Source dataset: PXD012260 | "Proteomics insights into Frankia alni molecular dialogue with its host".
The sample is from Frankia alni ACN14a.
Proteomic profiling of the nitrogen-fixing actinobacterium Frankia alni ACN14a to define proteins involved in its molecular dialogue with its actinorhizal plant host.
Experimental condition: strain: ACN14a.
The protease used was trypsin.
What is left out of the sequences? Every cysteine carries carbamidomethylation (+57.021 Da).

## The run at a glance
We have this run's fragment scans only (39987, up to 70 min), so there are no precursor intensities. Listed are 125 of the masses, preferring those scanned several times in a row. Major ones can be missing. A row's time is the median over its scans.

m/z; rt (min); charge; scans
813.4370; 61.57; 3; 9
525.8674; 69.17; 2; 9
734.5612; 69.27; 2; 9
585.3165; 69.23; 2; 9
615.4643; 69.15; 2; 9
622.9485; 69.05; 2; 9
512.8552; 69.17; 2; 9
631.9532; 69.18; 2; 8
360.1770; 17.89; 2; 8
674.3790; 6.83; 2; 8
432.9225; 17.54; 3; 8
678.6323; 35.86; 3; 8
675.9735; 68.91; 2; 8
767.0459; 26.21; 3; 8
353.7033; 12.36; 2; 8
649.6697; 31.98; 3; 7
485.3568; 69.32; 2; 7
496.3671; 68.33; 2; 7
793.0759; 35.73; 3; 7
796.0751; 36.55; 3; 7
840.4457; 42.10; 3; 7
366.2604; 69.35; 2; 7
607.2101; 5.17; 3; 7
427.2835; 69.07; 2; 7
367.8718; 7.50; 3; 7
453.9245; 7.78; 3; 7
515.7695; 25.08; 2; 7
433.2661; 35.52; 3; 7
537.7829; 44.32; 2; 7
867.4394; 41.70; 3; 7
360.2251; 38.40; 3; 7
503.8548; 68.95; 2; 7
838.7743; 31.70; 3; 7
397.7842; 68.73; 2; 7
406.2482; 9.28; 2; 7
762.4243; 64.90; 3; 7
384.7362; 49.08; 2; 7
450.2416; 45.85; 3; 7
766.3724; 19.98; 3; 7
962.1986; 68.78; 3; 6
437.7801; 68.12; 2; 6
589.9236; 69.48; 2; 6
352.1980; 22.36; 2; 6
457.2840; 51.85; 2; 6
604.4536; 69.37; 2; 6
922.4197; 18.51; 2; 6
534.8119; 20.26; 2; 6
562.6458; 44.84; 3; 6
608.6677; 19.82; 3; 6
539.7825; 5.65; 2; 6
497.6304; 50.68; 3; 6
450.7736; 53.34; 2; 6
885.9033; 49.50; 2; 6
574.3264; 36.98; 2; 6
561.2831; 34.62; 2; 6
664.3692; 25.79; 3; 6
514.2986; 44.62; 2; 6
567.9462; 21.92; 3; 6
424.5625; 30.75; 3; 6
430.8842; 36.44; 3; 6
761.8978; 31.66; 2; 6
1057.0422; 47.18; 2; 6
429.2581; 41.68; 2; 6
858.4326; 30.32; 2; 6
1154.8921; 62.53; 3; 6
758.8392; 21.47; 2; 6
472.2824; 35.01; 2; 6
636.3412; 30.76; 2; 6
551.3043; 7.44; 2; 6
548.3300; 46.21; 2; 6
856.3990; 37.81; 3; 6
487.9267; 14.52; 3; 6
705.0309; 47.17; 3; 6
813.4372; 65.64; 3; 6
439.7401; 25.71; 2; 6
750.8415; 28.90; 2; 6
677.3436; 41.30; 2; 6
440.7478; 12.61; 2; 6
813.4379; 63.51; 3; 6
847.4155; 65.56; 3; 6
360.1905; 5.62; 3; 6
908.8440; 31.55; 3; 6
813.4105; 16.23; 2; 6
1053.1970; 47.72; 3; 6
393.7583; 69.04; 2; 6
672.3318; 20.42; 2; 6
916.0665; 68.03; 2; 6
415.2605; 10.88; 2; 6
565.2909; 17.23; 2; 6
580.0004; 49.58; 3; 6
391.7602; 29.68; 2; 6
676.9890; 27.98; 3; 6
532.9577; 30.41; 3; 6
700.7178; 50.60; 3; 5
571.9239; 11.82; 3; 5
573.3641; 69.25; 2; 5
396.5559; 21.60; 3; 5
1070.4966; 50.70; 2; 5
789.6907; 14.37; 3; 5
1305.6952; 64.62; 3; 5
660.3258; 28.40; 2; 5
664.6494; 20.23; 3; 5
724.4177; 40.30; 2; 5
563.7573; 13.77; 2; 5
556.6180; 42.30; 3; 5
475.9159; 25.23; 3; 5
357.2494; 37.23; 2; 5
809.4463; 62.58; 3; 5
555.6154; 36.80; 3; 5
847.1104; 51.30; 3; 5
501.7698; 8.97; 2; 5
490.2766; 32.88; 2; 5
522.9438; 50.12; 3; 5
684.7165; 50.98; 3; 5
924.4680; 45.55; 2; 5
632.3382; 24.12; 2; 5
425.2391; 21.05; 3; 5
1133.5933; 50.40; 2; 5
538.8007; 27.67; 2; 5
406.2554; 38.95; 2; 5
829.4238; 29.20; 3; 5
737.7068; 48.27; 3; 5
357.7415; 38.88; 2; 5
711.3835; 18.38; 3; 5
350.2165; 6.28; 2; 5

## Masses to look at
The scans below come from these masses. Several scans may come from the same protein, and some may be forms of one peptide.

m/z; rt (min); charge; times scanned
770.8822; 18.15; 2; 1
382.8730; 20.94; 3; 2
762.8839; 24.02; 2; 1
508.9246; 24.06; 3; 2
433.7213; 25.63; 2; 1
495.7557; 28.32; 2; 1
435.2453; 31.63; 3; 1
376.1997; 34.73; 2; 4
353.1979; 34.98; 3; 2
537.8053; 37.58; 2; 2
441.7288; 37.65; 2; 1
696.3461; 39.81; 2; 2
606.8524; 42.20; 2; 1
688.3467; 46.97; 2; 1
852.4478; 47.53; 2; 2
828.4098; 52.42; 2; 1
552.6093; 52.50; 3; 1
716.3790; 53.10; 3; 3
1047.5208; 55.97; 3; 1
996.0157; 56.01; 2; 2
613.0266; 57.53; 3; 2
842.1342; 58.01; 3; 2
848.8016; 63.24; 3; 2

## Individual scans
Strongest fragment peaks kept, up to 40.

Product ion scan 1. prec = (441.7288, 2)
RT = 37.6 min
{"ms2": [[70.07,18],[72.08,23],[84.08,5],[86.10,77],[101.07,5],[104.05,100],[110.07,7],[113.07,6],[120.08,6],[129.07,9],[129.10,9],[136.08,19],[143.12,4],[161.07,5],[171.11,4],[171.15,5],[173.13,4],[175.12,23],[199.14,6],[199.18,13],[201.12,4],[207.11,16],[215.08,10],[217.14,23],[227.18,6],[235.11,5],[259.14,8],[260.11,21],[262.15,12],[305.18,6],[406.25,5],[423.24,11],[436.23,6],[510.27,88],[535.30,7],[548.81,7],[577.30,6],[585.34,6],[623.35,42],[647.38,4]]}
Assignments:
175.12,y1
423.24,y3
510.27,y4
623.35,y5
129.07,b2
260.11,b3
259.14,y2-NH3
101.07,a2
173.13,internal-IS-CO
201.12,internal-IS
207.11,internal-SF-CO
235.11,internal-SF
86.10,imm(L/I)
104.05,imm(M)
120.08,imm(F)
Peptide call: AGMISFTR (99%)
Source protein: Short-chain dehydrogenase (FRAAL5011, Q0RFU0)

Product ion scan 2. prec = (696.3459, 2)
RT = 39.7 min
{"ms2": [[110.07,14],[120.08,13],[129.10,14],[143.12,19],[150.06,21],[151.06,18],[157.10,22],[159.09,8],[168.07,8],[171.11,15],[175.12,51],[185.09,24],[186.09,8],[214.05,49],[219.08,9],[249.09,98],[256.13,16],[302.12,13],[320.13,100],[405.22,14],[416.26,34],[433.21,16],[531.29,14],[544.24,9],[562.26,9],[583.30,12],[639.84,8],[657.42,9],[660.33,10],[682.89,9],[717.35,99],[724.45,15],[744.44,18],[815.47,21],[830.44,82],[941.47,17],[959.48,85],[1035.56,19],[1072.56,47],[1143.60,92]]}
Assignments:
175.12,y1
416.26,y3
531.29,y4
660.33,y5
717.35,y6
830.44,y7
959.48,y8
1072.56,y9
1143.60,y10
249.09,b2
320.13,b3
433.21,b4
562.26,b5
941.47,y8-H2O
185.09,b2-CH4SO
256.13,b3-CH4SO
302.12,b3-H2O
544.24,b5-H2O
405.22,a4
143.12,internal-LG-CO
171.11,internal-LG
219.08,internal-M(ox)A
Peptide call: TM(ox)ALELGEDQIR (99%)
Source protein: Short-chain dehydrogenase (FRAAL5011, Q0RFU0)

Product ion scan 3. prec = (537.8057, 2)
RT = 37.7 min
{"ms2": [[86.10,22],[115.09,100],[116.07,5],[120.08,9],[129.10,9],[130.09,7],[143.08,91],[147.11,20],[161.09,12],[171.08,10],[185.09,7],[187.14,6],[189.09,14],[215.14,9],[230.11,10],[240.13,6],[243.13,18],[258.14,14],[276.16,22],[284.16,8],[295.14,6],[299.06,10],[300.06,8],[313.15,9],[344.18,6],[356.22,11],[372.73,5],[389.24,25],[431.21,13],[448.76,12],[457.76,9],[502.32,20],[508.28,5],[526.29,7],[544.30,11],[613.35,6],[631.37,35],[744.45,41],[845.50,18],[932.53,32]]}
Assignments:
147.11,y1
276.16,y2
389.24,y3
502.32,y4
631.37,y5
744.45,y6
372.73,y6++
845.50,y7
932.53,y8
143.08,b2
230.11,b3
129.10,y1-H2O
130.09,y1-NH3
258.14,y2-H2O
613.35,y5-H2O
457.76,y8-H2O++
313.15,b4-H2O
115.09,a2
161.09,internal-ST-CO
171.08,internal-ST-H2O
187.14,internal-TL-CO
189.09,internal-ST
215.14,internal-TL
243.13,internal-LE
344.18,internal-TLE
356.22,internal-LEI
431.21,internal-STLE
86.10,imm(L/I)
Peptide call: AASTLEIIEK (99%)
Source protein: Short-chain dehydrogenase (FRAAL5011, Q0RFU0)

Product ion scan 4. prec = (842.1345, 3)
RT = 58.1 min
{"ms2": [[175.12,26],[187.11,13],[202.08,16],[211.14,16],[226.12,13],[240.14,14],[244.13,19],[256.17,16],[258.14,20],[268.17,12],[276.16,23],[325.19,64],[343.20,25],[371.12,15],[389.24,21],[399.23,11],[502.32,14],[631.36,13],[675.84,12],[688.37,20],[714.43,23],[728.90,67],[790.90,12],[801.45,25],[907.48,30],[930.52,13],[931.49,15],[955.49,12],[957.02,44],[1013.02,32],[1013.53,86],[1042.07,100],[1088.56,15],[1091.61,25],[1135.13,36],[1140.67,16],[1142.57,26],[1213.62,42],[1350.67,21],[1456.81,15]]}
Against scan 3, the neutral mass is about 1449.78 Da heavier. Shared peaks include scan 3's y2, y3, y4 and y5.
Assignments:
276.16,y2
389.24,y3
502.32,y4
631.36,y5
1456.81,y13
728.90,y13++
907.48,y16++
957.02,y17++
1042.07,y19++
1091.61,y20++
1135.13,y21++
256.17,b3
343.20,b4
258.14,y2-H2O
325.19,b4-H2O
187.11,internal-VS
226.12,internal-GVS-H2O
244.13,internal-GVS
399.23,internal-GLVE
Peptide call: VGVSVGLVEIDPERAASTLEIIEK (90%)
Source protein: Short-chain dehydrogenase (FRAAL5011, Q0RFU0)

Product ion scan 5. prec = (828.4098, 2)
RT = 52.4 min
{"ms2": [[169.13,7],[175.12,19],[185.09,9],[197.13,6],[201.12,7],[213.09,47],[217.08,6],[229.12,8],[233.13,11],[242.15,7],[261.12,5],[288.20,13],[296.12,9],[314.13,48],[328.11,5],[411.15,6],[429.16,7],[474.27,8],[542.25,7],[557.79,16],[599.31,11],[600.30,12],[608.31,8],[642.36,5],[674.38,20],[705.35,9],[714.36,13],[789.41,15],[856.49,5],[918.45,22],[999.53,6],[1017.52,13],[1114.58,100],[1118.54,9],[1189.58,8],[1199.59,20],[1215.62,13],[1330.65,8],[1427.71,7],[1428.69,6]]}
Assignments:
175.12,y1
288.20,y2
474.27,y4
674.38,y6
789.41,y7
918.45,y8
1017.52,y9
1114.58,y10
557.79,y10++
1215.62,y11
608.31,y11++
1330.65,y12
1427.71,y13
714.36,y13++
229.12,b2
542.25,b5
599.31,y11-H2O++
705.35,y13-H2O++
201.12,a2
169.13,internal-PV-CO
185.09,internal-DP-CO
197.13,internal-PV
213.09,internal-DP
217.08,internal-DT
296.12,internal-PDT-H2O
314.13,internal-PDT
328.11,internal-DPD
429.16,internal-DPDT
Peptide call: IDPDTPVEDSLGELR (99%)
Source protein: Oxidoreductase, NAD(P)-binding domain (FRAAL1839, Q0RPP1)

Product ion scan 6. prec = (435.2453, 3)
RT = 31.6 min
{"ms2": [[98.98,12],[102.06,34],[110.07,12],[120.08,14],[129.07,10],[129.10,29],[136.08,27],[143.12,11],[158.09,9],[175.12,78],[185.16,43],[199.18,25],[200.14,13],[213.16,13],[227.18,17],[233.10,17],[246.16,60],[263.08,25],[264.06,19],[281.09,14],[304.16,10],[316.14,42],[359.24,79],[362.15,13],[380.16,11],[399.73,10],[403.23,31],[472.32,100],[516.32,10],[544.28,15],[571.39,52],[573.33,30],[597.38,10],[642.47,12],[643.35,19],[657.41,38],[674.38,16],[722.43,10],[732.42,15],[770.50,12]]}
Assignments:
175.12,y1
304.16,y2
403.23,y3
516.32,y4
573.33,y5
674.38,y6
158.09,y1-NH3
102.06,imm(E)
Peptide call: LDKSSVTGLVER (99%)
Source protein: Transcriptional regulator (FRAAL0874, Q0RSC2)

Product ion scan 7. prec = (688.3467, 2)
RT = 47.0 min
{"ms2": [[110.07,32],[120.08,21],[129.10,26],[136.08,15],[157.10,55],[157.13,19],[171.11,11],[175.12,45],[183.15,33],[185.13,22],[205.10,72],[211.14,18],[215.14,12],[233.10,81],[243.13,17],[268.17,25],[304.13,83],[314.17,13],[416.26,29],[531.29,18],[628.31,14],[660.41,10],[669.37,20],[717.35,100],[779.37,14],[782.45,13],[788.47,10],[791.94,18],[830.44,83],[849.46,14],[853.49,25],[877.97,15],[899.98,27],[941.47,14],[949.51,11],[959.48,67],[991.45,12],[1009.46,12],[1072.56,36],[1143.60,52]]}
Relative to scan 2, the neutral mass is about 16.00 Da lighter. The peaks in common include scan 2's y1, y3, y4, y6, y7, y8, y9 and y10. Moved by the same mass: scan 2's b2 to 233.10, b3 to 304.13.
Assignments:
175.12,y1
416.26,y3
531.29,y4
717.35,y6
830.44,y7
959.48,y8
1072.56,y9
1143.60,y10
233.10,b2
304.13,b3
941.47,y8-H2O
205.10,a2
157.13,internal-AL-CO
171.11,internal-LG
185.13,internal-AL
215.14,internal-LE-CO
243.13,internal-LE
314.17,internal-ALE
Peptide call: TMALELGEDQIR (99%)
Source protein: Short-chain dehydrogenase (FRAAL5011, Q0RFU0)

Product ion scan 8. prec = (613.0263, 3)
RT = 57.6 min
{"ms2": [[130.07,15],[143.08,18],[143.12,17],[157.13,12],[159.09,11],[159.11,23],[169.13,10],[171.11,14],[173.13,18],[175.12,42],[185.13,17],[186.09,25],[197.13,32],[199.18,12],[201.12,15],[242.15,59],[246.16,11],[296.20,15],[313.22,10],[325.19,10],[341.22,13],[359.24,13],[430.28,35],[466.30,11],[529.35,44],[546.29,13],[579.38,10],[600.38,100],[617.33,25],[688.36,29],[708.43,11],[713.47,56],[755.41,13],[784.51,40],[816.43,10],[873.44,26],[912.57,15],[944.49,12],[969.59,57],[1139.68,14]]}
Assignments:
175.12,y1
246.16,y2
359.24,y3
430.28,y4
529.35,y5
600.38,y6
713.47,y7
784.51,y8
912.57,y9
969.59,y10
1139.68,y12
143.08,b2
242.15,b3
341.22,b4
755.41,b10
313.22,a4
143.12,internal-AV-CO
157.13,internal-AI-CO
171.11,internal-AV
173.13,internal-VT-CO
185.13,internal-AI
186.09,internal-GQ
201.12,internal-VT
Peptide call: AAVVTGAGAGIGQAIAVALAR (99%)
Source protein: Short-chain dehydrogenase (FRAAL5011, Q0RFU0)
Probable second peptide in the scan: SVPVVVALEAGGAAAEELR [z=3] - y4 546.29, y5 617.33, y6 688.36, y9 873.44, y10 944.49

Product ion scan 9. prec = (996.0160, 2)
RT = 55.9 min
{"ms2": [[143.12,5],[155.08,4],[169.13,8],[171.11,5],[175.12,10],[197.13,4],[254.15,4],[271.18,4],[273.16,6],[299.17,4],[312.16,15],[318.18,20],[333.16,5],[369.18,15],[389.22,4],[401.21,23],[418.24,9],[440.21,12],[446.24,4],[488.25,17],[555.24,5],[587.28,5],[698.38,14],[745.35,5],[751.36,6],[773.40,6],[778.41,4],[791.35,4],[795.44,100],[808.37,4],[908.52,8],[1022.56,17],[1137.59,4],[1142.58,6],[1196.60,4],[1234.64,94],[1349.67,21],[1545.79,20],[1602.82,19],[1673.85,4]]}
Assignments:
175.12,y1
401.21,y3
488.25,y4
698.38,y6
795.44,y7
908.52,y8
1022.56,y9
1137.59,y10
1234.64,y11
1349.67,y12
1545.79,y14
773.40,y14++
1602.82,y15
1673.85,y16
171.11,b2
318.18,b3
389.22,b4
446.24,b5
1196.60,b12
778.41,y7-NH3
143.12,a2
418.24,a5
155.08,internal-GP
169.13,internal-PV-CO
197.13,internal-PV
254.15,internal-GPV
312.16,internal-PVD
369.18,internal-GPVD
440.21,internal-PDNL
Peptide call: GIFAGPVDPDNLPPLSPER (99%)
Source protein: Short-chain dehydrogenase (FRAAL5011, Q0RFU0)

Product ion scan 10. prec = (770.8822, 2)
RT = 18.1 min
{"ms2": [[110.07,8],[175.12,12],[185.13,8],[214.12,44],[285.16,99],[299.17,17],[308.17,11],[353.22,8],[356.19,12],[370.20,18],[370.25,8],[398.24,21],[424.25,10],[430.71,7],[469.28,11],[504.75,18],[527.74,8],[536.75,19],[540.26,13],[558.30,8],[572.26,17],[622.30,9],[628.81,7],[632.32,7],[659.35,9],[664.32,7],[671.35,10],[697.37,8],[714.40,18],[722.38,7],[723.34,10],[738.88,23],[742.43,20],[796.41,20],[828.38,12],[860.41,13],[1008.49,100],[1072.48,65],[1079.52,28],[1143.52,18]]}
Assignments:
175.12,y1
622.30,y6
723.34,y7
860.41,y8
430.71,y8++
1072.48,y10
536.75,y10++
1143.52,y11
572.26,y11++
628.81,y12++
664.32,y13++
214.12,b2
285.16,b3
398.24,b4
469.28,b5
558.30,y6-CH4SO
659.35,y7-CH4SO
796.41,y8-CH4SO
1008.49,y10-CH4SO
504.75,y10-CH4SO++
527.74,y10-H2O++
1079.52,y11-CH4SO
632.32,y13-CH4SO++
370.25,a4
738.88,p-CH4SO++
185.13,internal-AL
299.17,internal-NAL
353.22,internal-ALAP
110.07,imm(H)
Peptide call: VNALAPDHTATAGM(ox)R (99%)
Source protein: Short-chain dehydrogenase (FRAAL5011, Q0RFU0)

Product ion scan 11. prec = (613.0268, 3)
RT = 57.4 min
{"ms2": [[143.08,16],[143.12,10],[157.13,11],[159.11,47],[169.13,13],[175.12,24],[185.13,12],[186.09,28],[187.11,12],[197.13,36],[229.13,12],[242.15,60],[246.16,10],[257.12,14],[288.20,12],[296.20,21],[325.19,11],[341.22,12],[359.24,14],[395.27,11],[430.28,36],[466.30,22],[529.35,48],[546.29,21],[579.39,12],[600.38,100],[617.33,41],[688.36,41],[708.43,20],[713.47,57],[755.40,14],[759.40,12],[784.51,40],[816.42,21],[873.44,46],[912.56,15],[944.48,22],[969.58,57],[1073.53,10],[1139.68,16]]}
The same precursor as scan 8 and at about the same time. Recurring here: that scan's y4, y5, y6, y7, y8, y9, y10 and y12.
Assignments:
175.12,y1
246.16,y2
359.24,y3
430.28,y4
529.35,y5
600.38,y6
713.47,y7
784.51,y8
912.56,y9
969.58,y10
1139.68,y12
143.08,b2
242.15,b3
341.22,b4
755.40,b10
229.13,y2-NH3
157.13,internal-AI-CO
185.13,internal-AI
186.09,internal-GQ
257.12,internal-GQA
Peptide call: AAVVTGAGAGIGQAIAVALAR (99%)
Source protein: Short-chain dehydrogenase (FRAAL5011, Q0RFU0)
Probable second peptide in the scan: SVPVVVALEAGGAAAEELR [z=3] - b2 187.11, y2 288.20, y4 546.29, y5 617.33, y6 688.36, y7 759.40, y8 816.42, y9 873.44, y10 944.48, y11 1073.53

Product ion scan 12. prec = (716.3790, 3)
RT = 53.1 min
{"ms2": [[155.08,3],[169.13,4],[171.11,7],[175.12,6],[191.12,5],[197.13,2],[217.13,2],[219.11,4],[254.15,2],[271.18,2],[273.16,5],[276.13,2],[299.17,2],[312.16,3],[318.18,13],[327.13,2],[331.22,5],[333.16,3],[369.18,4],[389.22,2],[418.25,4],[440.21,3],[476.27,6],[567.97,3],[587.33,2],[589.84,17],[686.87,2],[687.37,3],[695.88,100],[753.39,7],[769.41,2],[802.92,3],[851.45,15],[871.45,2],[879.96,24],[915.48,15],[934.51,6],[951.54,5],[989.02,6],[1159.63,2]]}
Compared with scan 9, this peptide measures about 156.10 Da heavier. The peaks in common include that scan's b2, b3, b4 and y1. Moved by the same mass, divided by the ion's charge: that scan's y7 to 951.54 (y8 here), y14++ to 851.45 (y15++ here).
Assignments:
175.12,y1
331.22,y2
951.54,y8
476.27,y8++
589.84,y10++
695.88,y12++
753.39,y13++
802.92,y14++
851.45,y15++
879.96,y16++
915.48,y17++
989.02,y18++
171.11,b2
318.18,b3
389.22,b4
934.51,y8-NH3
686.87,y12-H2O++
687.37,y12-NH3++
871.45,y16-NH3++
155.08,internal-GP
169.13,internal-PV-CO
191.12,internal-FA-CO
197.13,internal-PV
219.11,internal-FA
254.15,internal-GPV
276.13,internal-FAG
312.16,internal-PVD
327.13,internal-PDN
369.18,internal-GPVD
440.21,internal-PDNL
Peptide call: GIFAGPVDPDNLPPLSPERR (99%)
Source protein: Short-chain dehydrogenase (FRAAL5011, Q0RFU0)

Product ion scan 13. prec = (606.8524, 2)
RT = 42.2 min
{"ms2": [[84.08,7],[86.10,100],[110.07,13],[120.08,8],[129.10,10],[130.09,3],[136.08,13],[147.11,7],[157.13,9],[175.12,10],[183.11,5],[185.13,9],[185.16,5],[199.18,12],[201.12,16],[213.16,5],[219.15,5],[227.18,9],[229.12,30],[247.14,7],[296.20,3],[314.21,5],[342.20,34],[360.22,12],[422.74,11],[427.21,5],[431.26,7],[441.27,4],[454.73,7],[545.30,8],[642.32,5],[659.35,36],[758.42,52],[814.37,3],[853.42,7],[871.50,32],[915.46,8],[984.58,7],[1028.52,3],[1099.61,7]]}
Assignments:
147.11,y1
360.22,y4
431.26,y5
545.30,y6
659.35,y7
758.42,y8
871.50,y9
984.58,y10
1099.61,y11
229.12,b2
342.20,b3
129.10,y1-H2O
130.09,y1-NH3
642.32,y7-NH3
201.12,a2
314.21,a3
185.16,internal-LV-CO
199.18,internal-IL-CO
213.16,internal-LV
227.18,internal-IL
441.27,internal-DILV
84.08,imm(K-NH3)
86.10,imm(L/I)
Peptide call: LDILVNNAGGVK (99%)
Source protein: Short-chain dehydrogenase (FRAAL5011, Q0RFU0)

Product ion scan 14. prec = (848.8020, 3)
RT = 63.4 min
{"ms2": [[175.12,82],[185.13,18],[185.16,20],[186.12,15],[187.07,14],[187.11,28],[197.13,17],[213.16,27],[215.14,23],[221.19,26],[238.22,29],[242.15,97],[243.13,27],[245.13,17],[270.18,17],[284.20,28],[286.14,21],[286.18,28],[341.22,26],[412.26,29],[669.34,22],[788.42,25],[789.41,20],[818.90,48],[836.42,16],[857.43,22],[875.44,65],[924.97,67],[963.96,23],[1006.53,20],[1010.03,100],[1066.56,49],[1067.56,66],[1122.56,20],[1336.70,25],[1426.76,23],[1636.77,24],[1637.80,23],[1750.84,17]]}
Assignments: no assignments
Peptide call: unassigned

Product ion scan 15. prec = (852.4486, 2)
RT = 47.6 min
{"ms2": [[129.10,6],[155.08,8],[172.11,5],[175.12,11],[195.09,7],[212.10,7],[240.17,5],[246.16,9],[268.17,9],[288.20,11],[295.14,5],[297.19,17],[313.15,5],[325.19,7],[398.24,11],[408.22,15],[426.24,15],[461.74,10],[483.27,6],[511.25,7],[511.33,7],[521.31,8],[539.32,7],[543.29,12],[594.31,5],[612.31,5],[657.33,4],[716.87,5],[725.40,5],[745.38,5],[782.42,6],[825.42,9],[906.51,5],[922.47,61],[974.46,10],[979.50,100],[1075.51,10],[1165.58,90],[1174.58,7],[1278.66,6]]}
Assignments:
175.12,y1
246.16,y2
543.29,y5
657.33,y6
825.42,y8
922.47,y9
461.74,y9++
979.50,y10
1165.58,y11
1278.66,y12
716.87,y14++
745.38,y15++
426.24,b5
539.32,b6
725.40,b7
782.42,b8
408.22,b5-H2O
521.31,b6-H2O
398.24,a5
511.33,a6
155.08,internal-GP
212.10,internal-NP
268.17,internal-PGI
313.15,internal-TGPG
325.19,internal-GPGI
Peptide call: ITGPGIWGPPANPAEAR (99%)
Source protein: Oxidoreductase, NAD(P)-binding domain (FRAAL1839, Q0RPP1)

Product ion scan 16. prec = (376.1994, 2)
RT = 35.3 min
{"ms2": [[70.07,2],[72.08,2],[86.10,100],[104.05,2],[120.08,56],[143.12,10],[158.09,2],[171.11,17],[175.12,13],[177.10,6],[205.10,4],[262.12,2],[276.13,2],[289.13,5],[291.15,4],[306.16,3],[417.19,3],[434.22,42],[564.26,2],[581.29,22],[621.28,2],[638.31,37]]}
Assignments:
175.12,y1
306.16,y2
434.22,y4
581.29,y5
291.15,y5++
638.31,y6
171.11,b2
158.09,y1-NH3
289.13,y2-NH3
417.19,y4-NH3
564.26,y5-NH3
621.28,y6-NH3
143.12,a2
177.10,internal-GF-CO
205.10,internal-GF
262.12,internal-GFG
276.13,internal-FGA
86.10,imm(L/I)
104.05,imm(M)
120.08,imm(F)
Peptide call: LGFGAMR (99%)
Source protein: Oxidoreductase, NAD(P)-binding domain (FRAAL1839, Q0RPP1)

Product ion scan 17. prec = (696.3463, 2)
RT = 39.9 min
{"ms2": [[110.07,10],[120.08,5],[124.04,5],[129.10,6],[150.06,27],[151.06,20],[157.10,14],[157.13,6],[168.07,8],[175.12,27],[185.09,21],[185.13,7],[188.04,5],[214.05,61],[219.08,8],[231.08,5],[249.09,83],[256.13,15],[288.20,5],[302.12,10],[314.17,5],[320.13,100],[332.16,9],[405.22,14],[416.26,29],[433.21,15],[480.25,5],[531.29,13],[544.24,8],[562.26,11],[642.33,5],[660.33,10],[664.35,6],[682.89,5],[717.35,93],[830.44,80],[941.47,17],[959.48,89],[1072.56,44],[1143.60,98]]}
The same precursor as scan 2 and at about the same time. The peaks in common include scan 2's y3, y4, y5, y6, y7, y8, y9 and y10.
Assignments:
175.12,y1
288.20,y2
416.26,y3
531.29,y4
660.33,y5
717.35,y6
830.44,y7
959.48,y8
1072.56,y9
1143.60,y10
249.09,b2
320.13,b3
433.21,b4
562.26,b5
941.47,y8-H2O
185.09,b2-CH4SO
231.08,b2-H2O
256.13,b3-CH4SO
302.12,b3-H2O
544.24,b5-H2O
405.22,a4
664.35,p-CH4SO++
157.13,internal-AL-CO
185.13,internal-AL
219.08,internal-M(ox)A
314.17,internal-ALE
332.16,internal-M(ox)AL
Peptide call: TM(ox)ALELGEDQIR (99%)
Source protein: Short-chain dehydrogenase (FRAAL5011, Q0RFU0)

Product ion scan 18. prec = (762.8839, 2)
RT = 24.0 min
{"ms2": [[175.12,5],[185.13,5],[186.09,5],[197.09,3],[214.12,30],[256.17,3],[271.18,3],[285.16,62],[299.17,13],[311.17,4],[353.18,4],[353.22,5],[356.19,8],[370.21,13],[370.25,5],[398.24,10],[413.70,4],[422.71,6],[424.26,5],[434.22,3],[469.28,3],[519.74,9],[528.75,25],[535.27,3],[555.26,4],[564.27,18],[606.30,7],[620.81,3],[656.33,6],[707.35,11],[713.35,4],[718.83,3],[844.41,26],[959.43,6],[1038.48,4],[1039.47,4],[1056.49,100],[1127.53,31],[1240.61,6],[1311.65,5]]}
Relative to scan 10, the neutral mass is about 16.00 Da lighter. Recurring here: scan 10's b2, b3, b4, b5 and y1. Shifted by that mass, divided by the ion's charge: that scan's y6 to 606.30, y7 to 707.35, y8 to 844.41, y8++ to 422.71, y10 to 1056.49.
Assignments:
175.12,y1
434.22,y4
535.27,y5
606.30,y6
707.35,y7
844.41,y8
422.71,y8++
959.43,y9
1056.49,y10
528.75,y10++
1127.53,y11
564.27,y11++
1240.61,y12
620.81,y12++
1311.65,y13
656.33,y13++
713.35,y14++
214.12,b2
285.16,b3
398.24,b4
469.28,b5
413.70,y8-H2O++
1038.48,y10-H2O
1039.47,y10-NH3
519.74,y10-H2O++
555.26,y11-H2O++
197.09,b2-NH3
370.25,a4
185.13,internal-AL
186.09,internal-NA
256.17,internal-ALA
299.17,internal-NAL
353.22,internal-ALAP
370.21,internal-NALA
Peptide call: VNALAPDHTATAGMR (99%)
Source protein: Short-chain dehydrogenase (FRAAL5011, Q0RFU0)

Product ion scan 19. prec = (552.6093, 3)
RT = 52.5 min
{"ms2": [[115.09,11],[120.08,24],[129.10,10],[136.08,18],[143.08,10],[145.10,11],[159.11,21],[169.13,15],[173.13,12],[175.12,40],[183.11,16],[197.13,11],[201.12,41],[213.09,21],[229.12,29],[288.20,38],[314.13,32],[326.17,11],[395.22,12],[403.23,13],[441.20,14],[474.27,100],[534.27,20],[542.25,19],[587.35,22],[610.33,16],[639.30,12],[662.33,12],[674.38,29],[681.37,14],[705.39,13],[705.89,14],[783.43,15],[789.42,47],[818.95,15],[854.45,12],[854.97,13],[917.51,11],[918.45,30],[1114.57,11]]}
Same neutral mass as scan 5, at another charge and at about the same time. Shared peaks include that scan's b5, y1, y2, y4, y6, y7, y8 and y10.
Assignments:
175.12,y1
288.20,y2
474.27,y4
587.35,y5
674.38,y6
789.42,y7
918.45,y8
1114.57,y10
229.12,b2
326.17,b3
441.20,b4
542.25,b5
639.30,b6
201.12,a2
169.13,internal-PV-CO
197.13,internal-PV
213.09,internal-DP
314.13,internal-PDT
Peptide call: IDPDTPVEDSLGELR (99%)
Source protein: Oxidoreductase, NAD(P)-binding domain (FRAAL1839, Q0RPP1)

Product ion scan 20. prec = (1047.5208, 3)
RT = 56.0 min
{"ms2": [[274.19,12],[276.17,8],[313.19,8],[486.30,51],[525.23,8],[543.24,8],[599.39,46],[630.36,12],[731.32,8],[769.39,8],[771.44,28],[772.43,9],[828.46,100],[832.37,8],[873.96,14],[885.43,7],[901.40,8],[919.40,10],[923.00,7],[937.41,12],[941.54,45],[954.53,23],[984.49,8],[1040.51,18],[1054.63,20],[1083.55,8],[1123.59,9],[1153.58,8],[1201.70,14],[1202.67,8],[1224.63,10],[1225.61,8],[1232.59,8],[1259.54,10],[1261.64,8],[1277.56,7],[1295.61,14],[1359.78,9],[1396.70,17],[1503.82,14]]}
Assignments:
276.17,y2
486.30,y4
599.39,y5
771.44,y7
828.46,y8
941.54,y9
1054.63,y10
1201.70,y11
1359.78,y13
1503.82,y15
873.96,y18++
1083.55,y23-H2O++
937.41,b10-H2O
1277.56,b14-H2O
Peptide call: STTTTSSTTSPDGAPTAAGSGTFLLGGDLPITR as its M+2 isotope (90%)
Source protein: Oxidoreductase, NAD(P)-binding domain (FRAAL1839, Q0RPP1)

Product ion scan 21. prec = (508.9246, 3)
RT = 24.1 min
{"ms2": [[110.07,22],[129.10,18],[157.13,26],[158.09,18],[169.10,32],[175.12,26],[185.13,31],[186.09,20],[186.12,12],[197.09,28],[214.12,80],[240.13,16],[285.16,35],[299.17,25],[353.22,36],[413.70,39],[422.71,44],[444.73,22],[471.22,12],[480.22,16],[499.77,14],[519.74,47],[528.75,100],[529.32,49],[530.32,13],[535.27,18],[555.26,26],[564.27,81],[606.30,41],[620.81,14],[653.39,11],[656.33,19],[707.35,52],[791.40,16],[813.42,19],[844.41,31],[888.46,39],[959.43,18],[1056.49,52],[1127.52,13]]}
Same neutral mass as scan 18, at another charge and at about the same time. Shared peaks include scan 18's y8++, y9, y10, y10++, y11, y11++, y12++ and y13++.
Assignments:
175.12,y1
535.27,y5
606.30,y6
707.35,y7
844.41,y8
422.71,y8++
959.43,y9
480.22,y9++
1056.49,y10
528.75,y10++
1127.52,y11
564.27,y11++
620.81,y12++
656.33,y13++
214.12,b2
285.16,b3
158.09,y1-NH3
413.70,y8-H2O++
471.22,y9-H2O++
519.74,y10-H2O++
555.26,y11-H2O++
197.09,b2-NH3
186.12,a2
157.13,internal-AL-CO
169.10,internal-AP
185.13,internal-AL
186.09,internal-NA
299.17,internal-NAL
353.22,internal-ALAP
110.07,imm(H)
Peptide call: VNALAPDHTATAGMR (99%)
Source protein: Short-chain dehydrogenase (FRAAL5011, Q0RFU0)

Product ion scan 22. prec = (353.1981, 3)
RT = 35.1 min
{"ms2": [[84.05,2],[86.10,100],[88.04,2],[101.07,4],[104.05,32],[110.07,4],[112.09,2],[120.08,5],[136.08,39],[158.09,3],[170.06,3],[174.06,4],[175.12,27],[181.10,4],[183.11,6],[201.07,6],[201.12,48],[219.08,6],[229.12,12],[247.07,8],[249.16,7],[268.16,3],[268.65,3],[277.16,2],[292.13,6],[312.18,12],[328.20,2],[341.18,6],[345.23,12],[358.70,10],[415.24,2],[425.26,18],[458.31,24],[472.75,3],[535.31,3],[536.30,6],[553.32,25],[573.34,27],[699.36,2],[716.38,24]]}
Assignments:
175.12,y1
312.18,y2
425.26,y3
553.32,y4
716.38,y5
358.70,y5++
415.24,y6++
277.16,y6+++
472.75,y7++
229.12,b2
158.09,y1-NH3
535.31,y4-H2O
536.30,y4-NH3
268.65,y4-NH3++
699.36,y5-NH3
201.12,a2
292.13,internal-YQ
84.05,imm(Q-NH3)
86.10,imm(L/I)
88.04,imm(D)
101.07,imm(Q)
110.07,imm(H)
112.09,imm(R-NH3)
136.08,imm(Y)
Peptide call: IDLYQLHR (99%)
Source protein: Oxidoreductase, NAD(P)-binding domain (FRAAL1839, Q0RPP1)

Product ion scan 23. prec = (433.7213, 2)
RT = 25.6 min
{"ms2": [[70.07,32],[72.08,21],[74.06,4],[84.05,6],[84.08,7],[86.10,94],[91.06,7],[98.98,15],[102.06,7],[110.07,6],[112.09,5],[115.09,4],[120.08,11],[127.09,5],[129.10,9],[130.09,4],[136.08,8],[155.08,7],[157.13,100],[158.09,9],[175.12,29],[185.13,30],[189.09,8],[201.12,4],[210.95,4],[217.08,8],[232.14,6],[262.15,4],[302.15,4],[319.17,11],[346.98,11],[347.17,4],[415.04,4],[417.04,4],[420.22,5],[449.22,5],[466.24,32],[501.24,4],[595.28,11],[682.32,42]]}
Assignments:
175.12,y1
262.15,y2
319.17,y3
466.24,y4
595.28,y5
682.32,y6
185.13,b2
158.09,y1-NH3
302.15,y3-NH3
449.22,y4-NH3
157.13,a2
189.09,internal-SE-CO
201.12,internal-LS
217.08,internal-SE
84.05,imm(E-H2O)
86.10,imm(L/I)
102.06,imm(E)
112.09,imm(R-NH3)
120.08,imm(F)
Peptide call: ALSEFGSR (99%)
Source protein: ABC transporter transmembrane subunit (FRAAL5768, Q0RDR6)

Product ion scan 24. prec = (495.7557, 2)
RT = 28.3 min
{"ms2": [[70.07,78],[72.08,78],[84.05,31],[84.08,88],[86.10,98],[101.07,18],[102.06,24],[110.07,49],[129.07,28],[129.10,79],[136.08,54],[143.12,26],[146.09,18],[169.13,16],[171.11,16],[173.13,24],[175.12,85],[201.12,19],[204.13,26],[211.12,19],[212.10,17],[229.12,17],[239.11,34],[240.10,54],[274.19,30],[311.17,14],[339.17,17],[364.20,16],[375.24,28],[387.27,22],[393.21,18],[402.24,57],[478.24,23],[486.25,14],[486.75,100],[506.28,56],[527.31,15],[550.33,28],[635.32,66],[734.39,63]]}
Assignments:
175.12,y1
375.24,y3
506.28,y4
635.32,y5
734.39,y6
239.11,b2-H2O
240.10,b2-NH3
339.17,b3-NH3
101.07,a1
486.75,p-H2O++
173.13,internal-SL-CO
201.12,internal-SL
229.12,internal-VE
72.08,imm(V)
84.05,imm(E-H2O)
86.10,imm(L/I)
102.06,imm(E)
Peptide call: QQVEMSLR (99%)
Source protein: Oxidoreductase, NAD(P)-binding domain (FRAAL1839, Q0RPP1)

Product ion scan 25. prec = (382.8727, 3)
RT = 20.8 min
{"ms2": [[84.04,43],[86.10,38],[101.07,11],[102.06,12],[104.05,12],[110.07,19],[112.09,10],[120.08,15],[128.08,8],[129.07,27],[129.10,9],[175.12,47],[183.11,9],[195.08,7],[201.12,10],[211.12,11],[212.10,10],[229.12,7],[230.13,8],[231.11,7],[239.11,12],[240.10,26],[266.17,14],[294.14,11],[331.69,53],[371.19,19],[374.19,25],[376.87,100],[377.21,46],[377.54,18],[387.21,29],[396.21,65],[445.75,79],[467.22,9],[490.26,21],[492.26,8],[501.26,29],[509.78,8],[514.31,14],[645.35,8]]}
Assignments:
175.12,y1
266.17,y4++
331.69,y5++
396.21,y6++
445.75,y7++
509.78,y8++
514.31,y4-NH3
645.35,y5-NH3
387.21,y6-H2O++
501.26,y8-NH3++
239.11,b2-H2O
240.10,b2-NH3
467.22,b4-H2O
101.07,a1
376.87,p-H2O+++
183.11,internal-SL-H2O
201.12,internal-SL
229.12,internal-VE
84.04,imm(E-H2O)
86.10,imm(L/I)
102.06,imm(E)
104.05,imm(M)
112.09,imm(R-NH3)
Peptide call: QQVEMSLRR (99%)
Source protein: Oxidoreductase, NAD(P)-binding domain (FRAAL1839, Q0RPP1)

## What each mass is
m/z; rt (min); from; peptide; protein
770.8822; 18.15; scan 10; VNALAPDHTATAGM(ox)R; Short-chain dehydrogenase (Q0RFU0)
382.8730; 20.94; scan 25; QQVEMSLRR; Oxidoreductase, NAD(P)-binding domain (Q0RPP1)
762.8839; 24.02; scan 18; VNALAPDHTATAGMR; Short-chain dehydrogenase (Q0RFU0)
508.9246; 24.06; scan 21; VNALAPDHTATAGMR; Short-chain dehydrogenase (Q0RFU0)
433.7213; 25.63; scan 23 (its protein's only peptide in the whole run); ALSEFGSR; ABC transporter transmembrane subunit (Q0RDR6) (rests on one peptide)
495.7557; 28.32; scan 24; QQVEMSLR; Oxidoreductase, NAD(P)-binding domain (Q0RPP1)
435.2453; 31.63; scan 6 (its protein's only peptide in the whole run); LDKSSVTGLVER; Transcriptional regulator (Q0RSC2) (rests on one peptide)
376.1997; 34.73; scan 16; LGFGAMR; Oxidoreductase, NAD(P)-binding domain (Q0RPP1)
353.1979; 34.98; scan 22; IDLYQLHR; Oxidoreductase, NAD(P)-binding domain (Q0RPP1)
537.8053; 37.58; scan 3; AASTLEIIEK; Short-chain dehydrogenase (Q0RFU0)
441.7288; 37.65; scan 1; AGMISFTR; Short-chain dehydrogenase (Q0RFU0)
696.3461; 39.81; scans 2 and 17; TM(ox)ALELGEDQIR; Short-chain dehydrogenase (Q0RFU0)
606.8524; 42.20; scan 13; LDILVNNAGGVK; Short-chain dehydrogenase (Q0RFU0)
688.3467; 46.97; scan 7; TMALELGEDQIR; Short-chain dehydrogenase (Q0RFU0)
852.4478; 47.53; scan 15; ITGPGIWGPPANPAEAR; Oxidoreductase, NAD(P)-binding domain (Q0RPP1)
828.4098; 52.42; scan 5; IDPDTPVEDSLGELR; Oxidoreductase, NAD(P)-binding domain (Q0RPP1)
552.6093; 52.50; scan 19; IDPDTPVEDSLGELR; Oxidoreductase, NAD(P)-binding domain (Q0RPP1)
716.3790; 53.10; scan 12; GIFAGPVDPDNLPPLSPERR; Short-chain dehydrogenase (Q0RFU0)
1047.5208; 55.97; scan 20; STTTTSSTTSPDGAPTAAGSGTFLLGGDLPITR as its M+2 isotope; Oxidoreductase, NAD(P)-binding domain (Q0RPP1)
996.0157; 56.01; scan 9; GIFAGPVDPDNLPPLSPER; Short-chain dehydrogenase (Q0RFU0)
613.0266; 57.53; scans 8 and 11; AAVVTGAGAGIGQAIAVALAR; Short-chain dehydrogenase (Q0RFU0)
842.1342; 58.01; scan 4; VGVSVGLVEIDPERAASTLEIIEK; Short-chain dehydrogenase (Q0RFU0)
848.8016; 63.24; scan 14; not assigned; -

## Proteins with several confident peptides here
- Scans 1, 2, 3, 4, 7, 8, 9, 10, 11, 12, 13, 17, 18 and 21: 9 peptides of Short-chain dehydrogenase (FRAAL5011, Q0RFU0). These scans cover residues 18-62, 94-105 and 171-225 of its 293 residues.
- Scans 5, 15, 16, 19, 20, 22, 24 and 25: 7 peptides of Oxidoreductase, NAD(P)-binding domain (FRAAL1839, Q0RPP1). These scans cover residues 2-58, 125-133 and 139-161 of its 299 residues.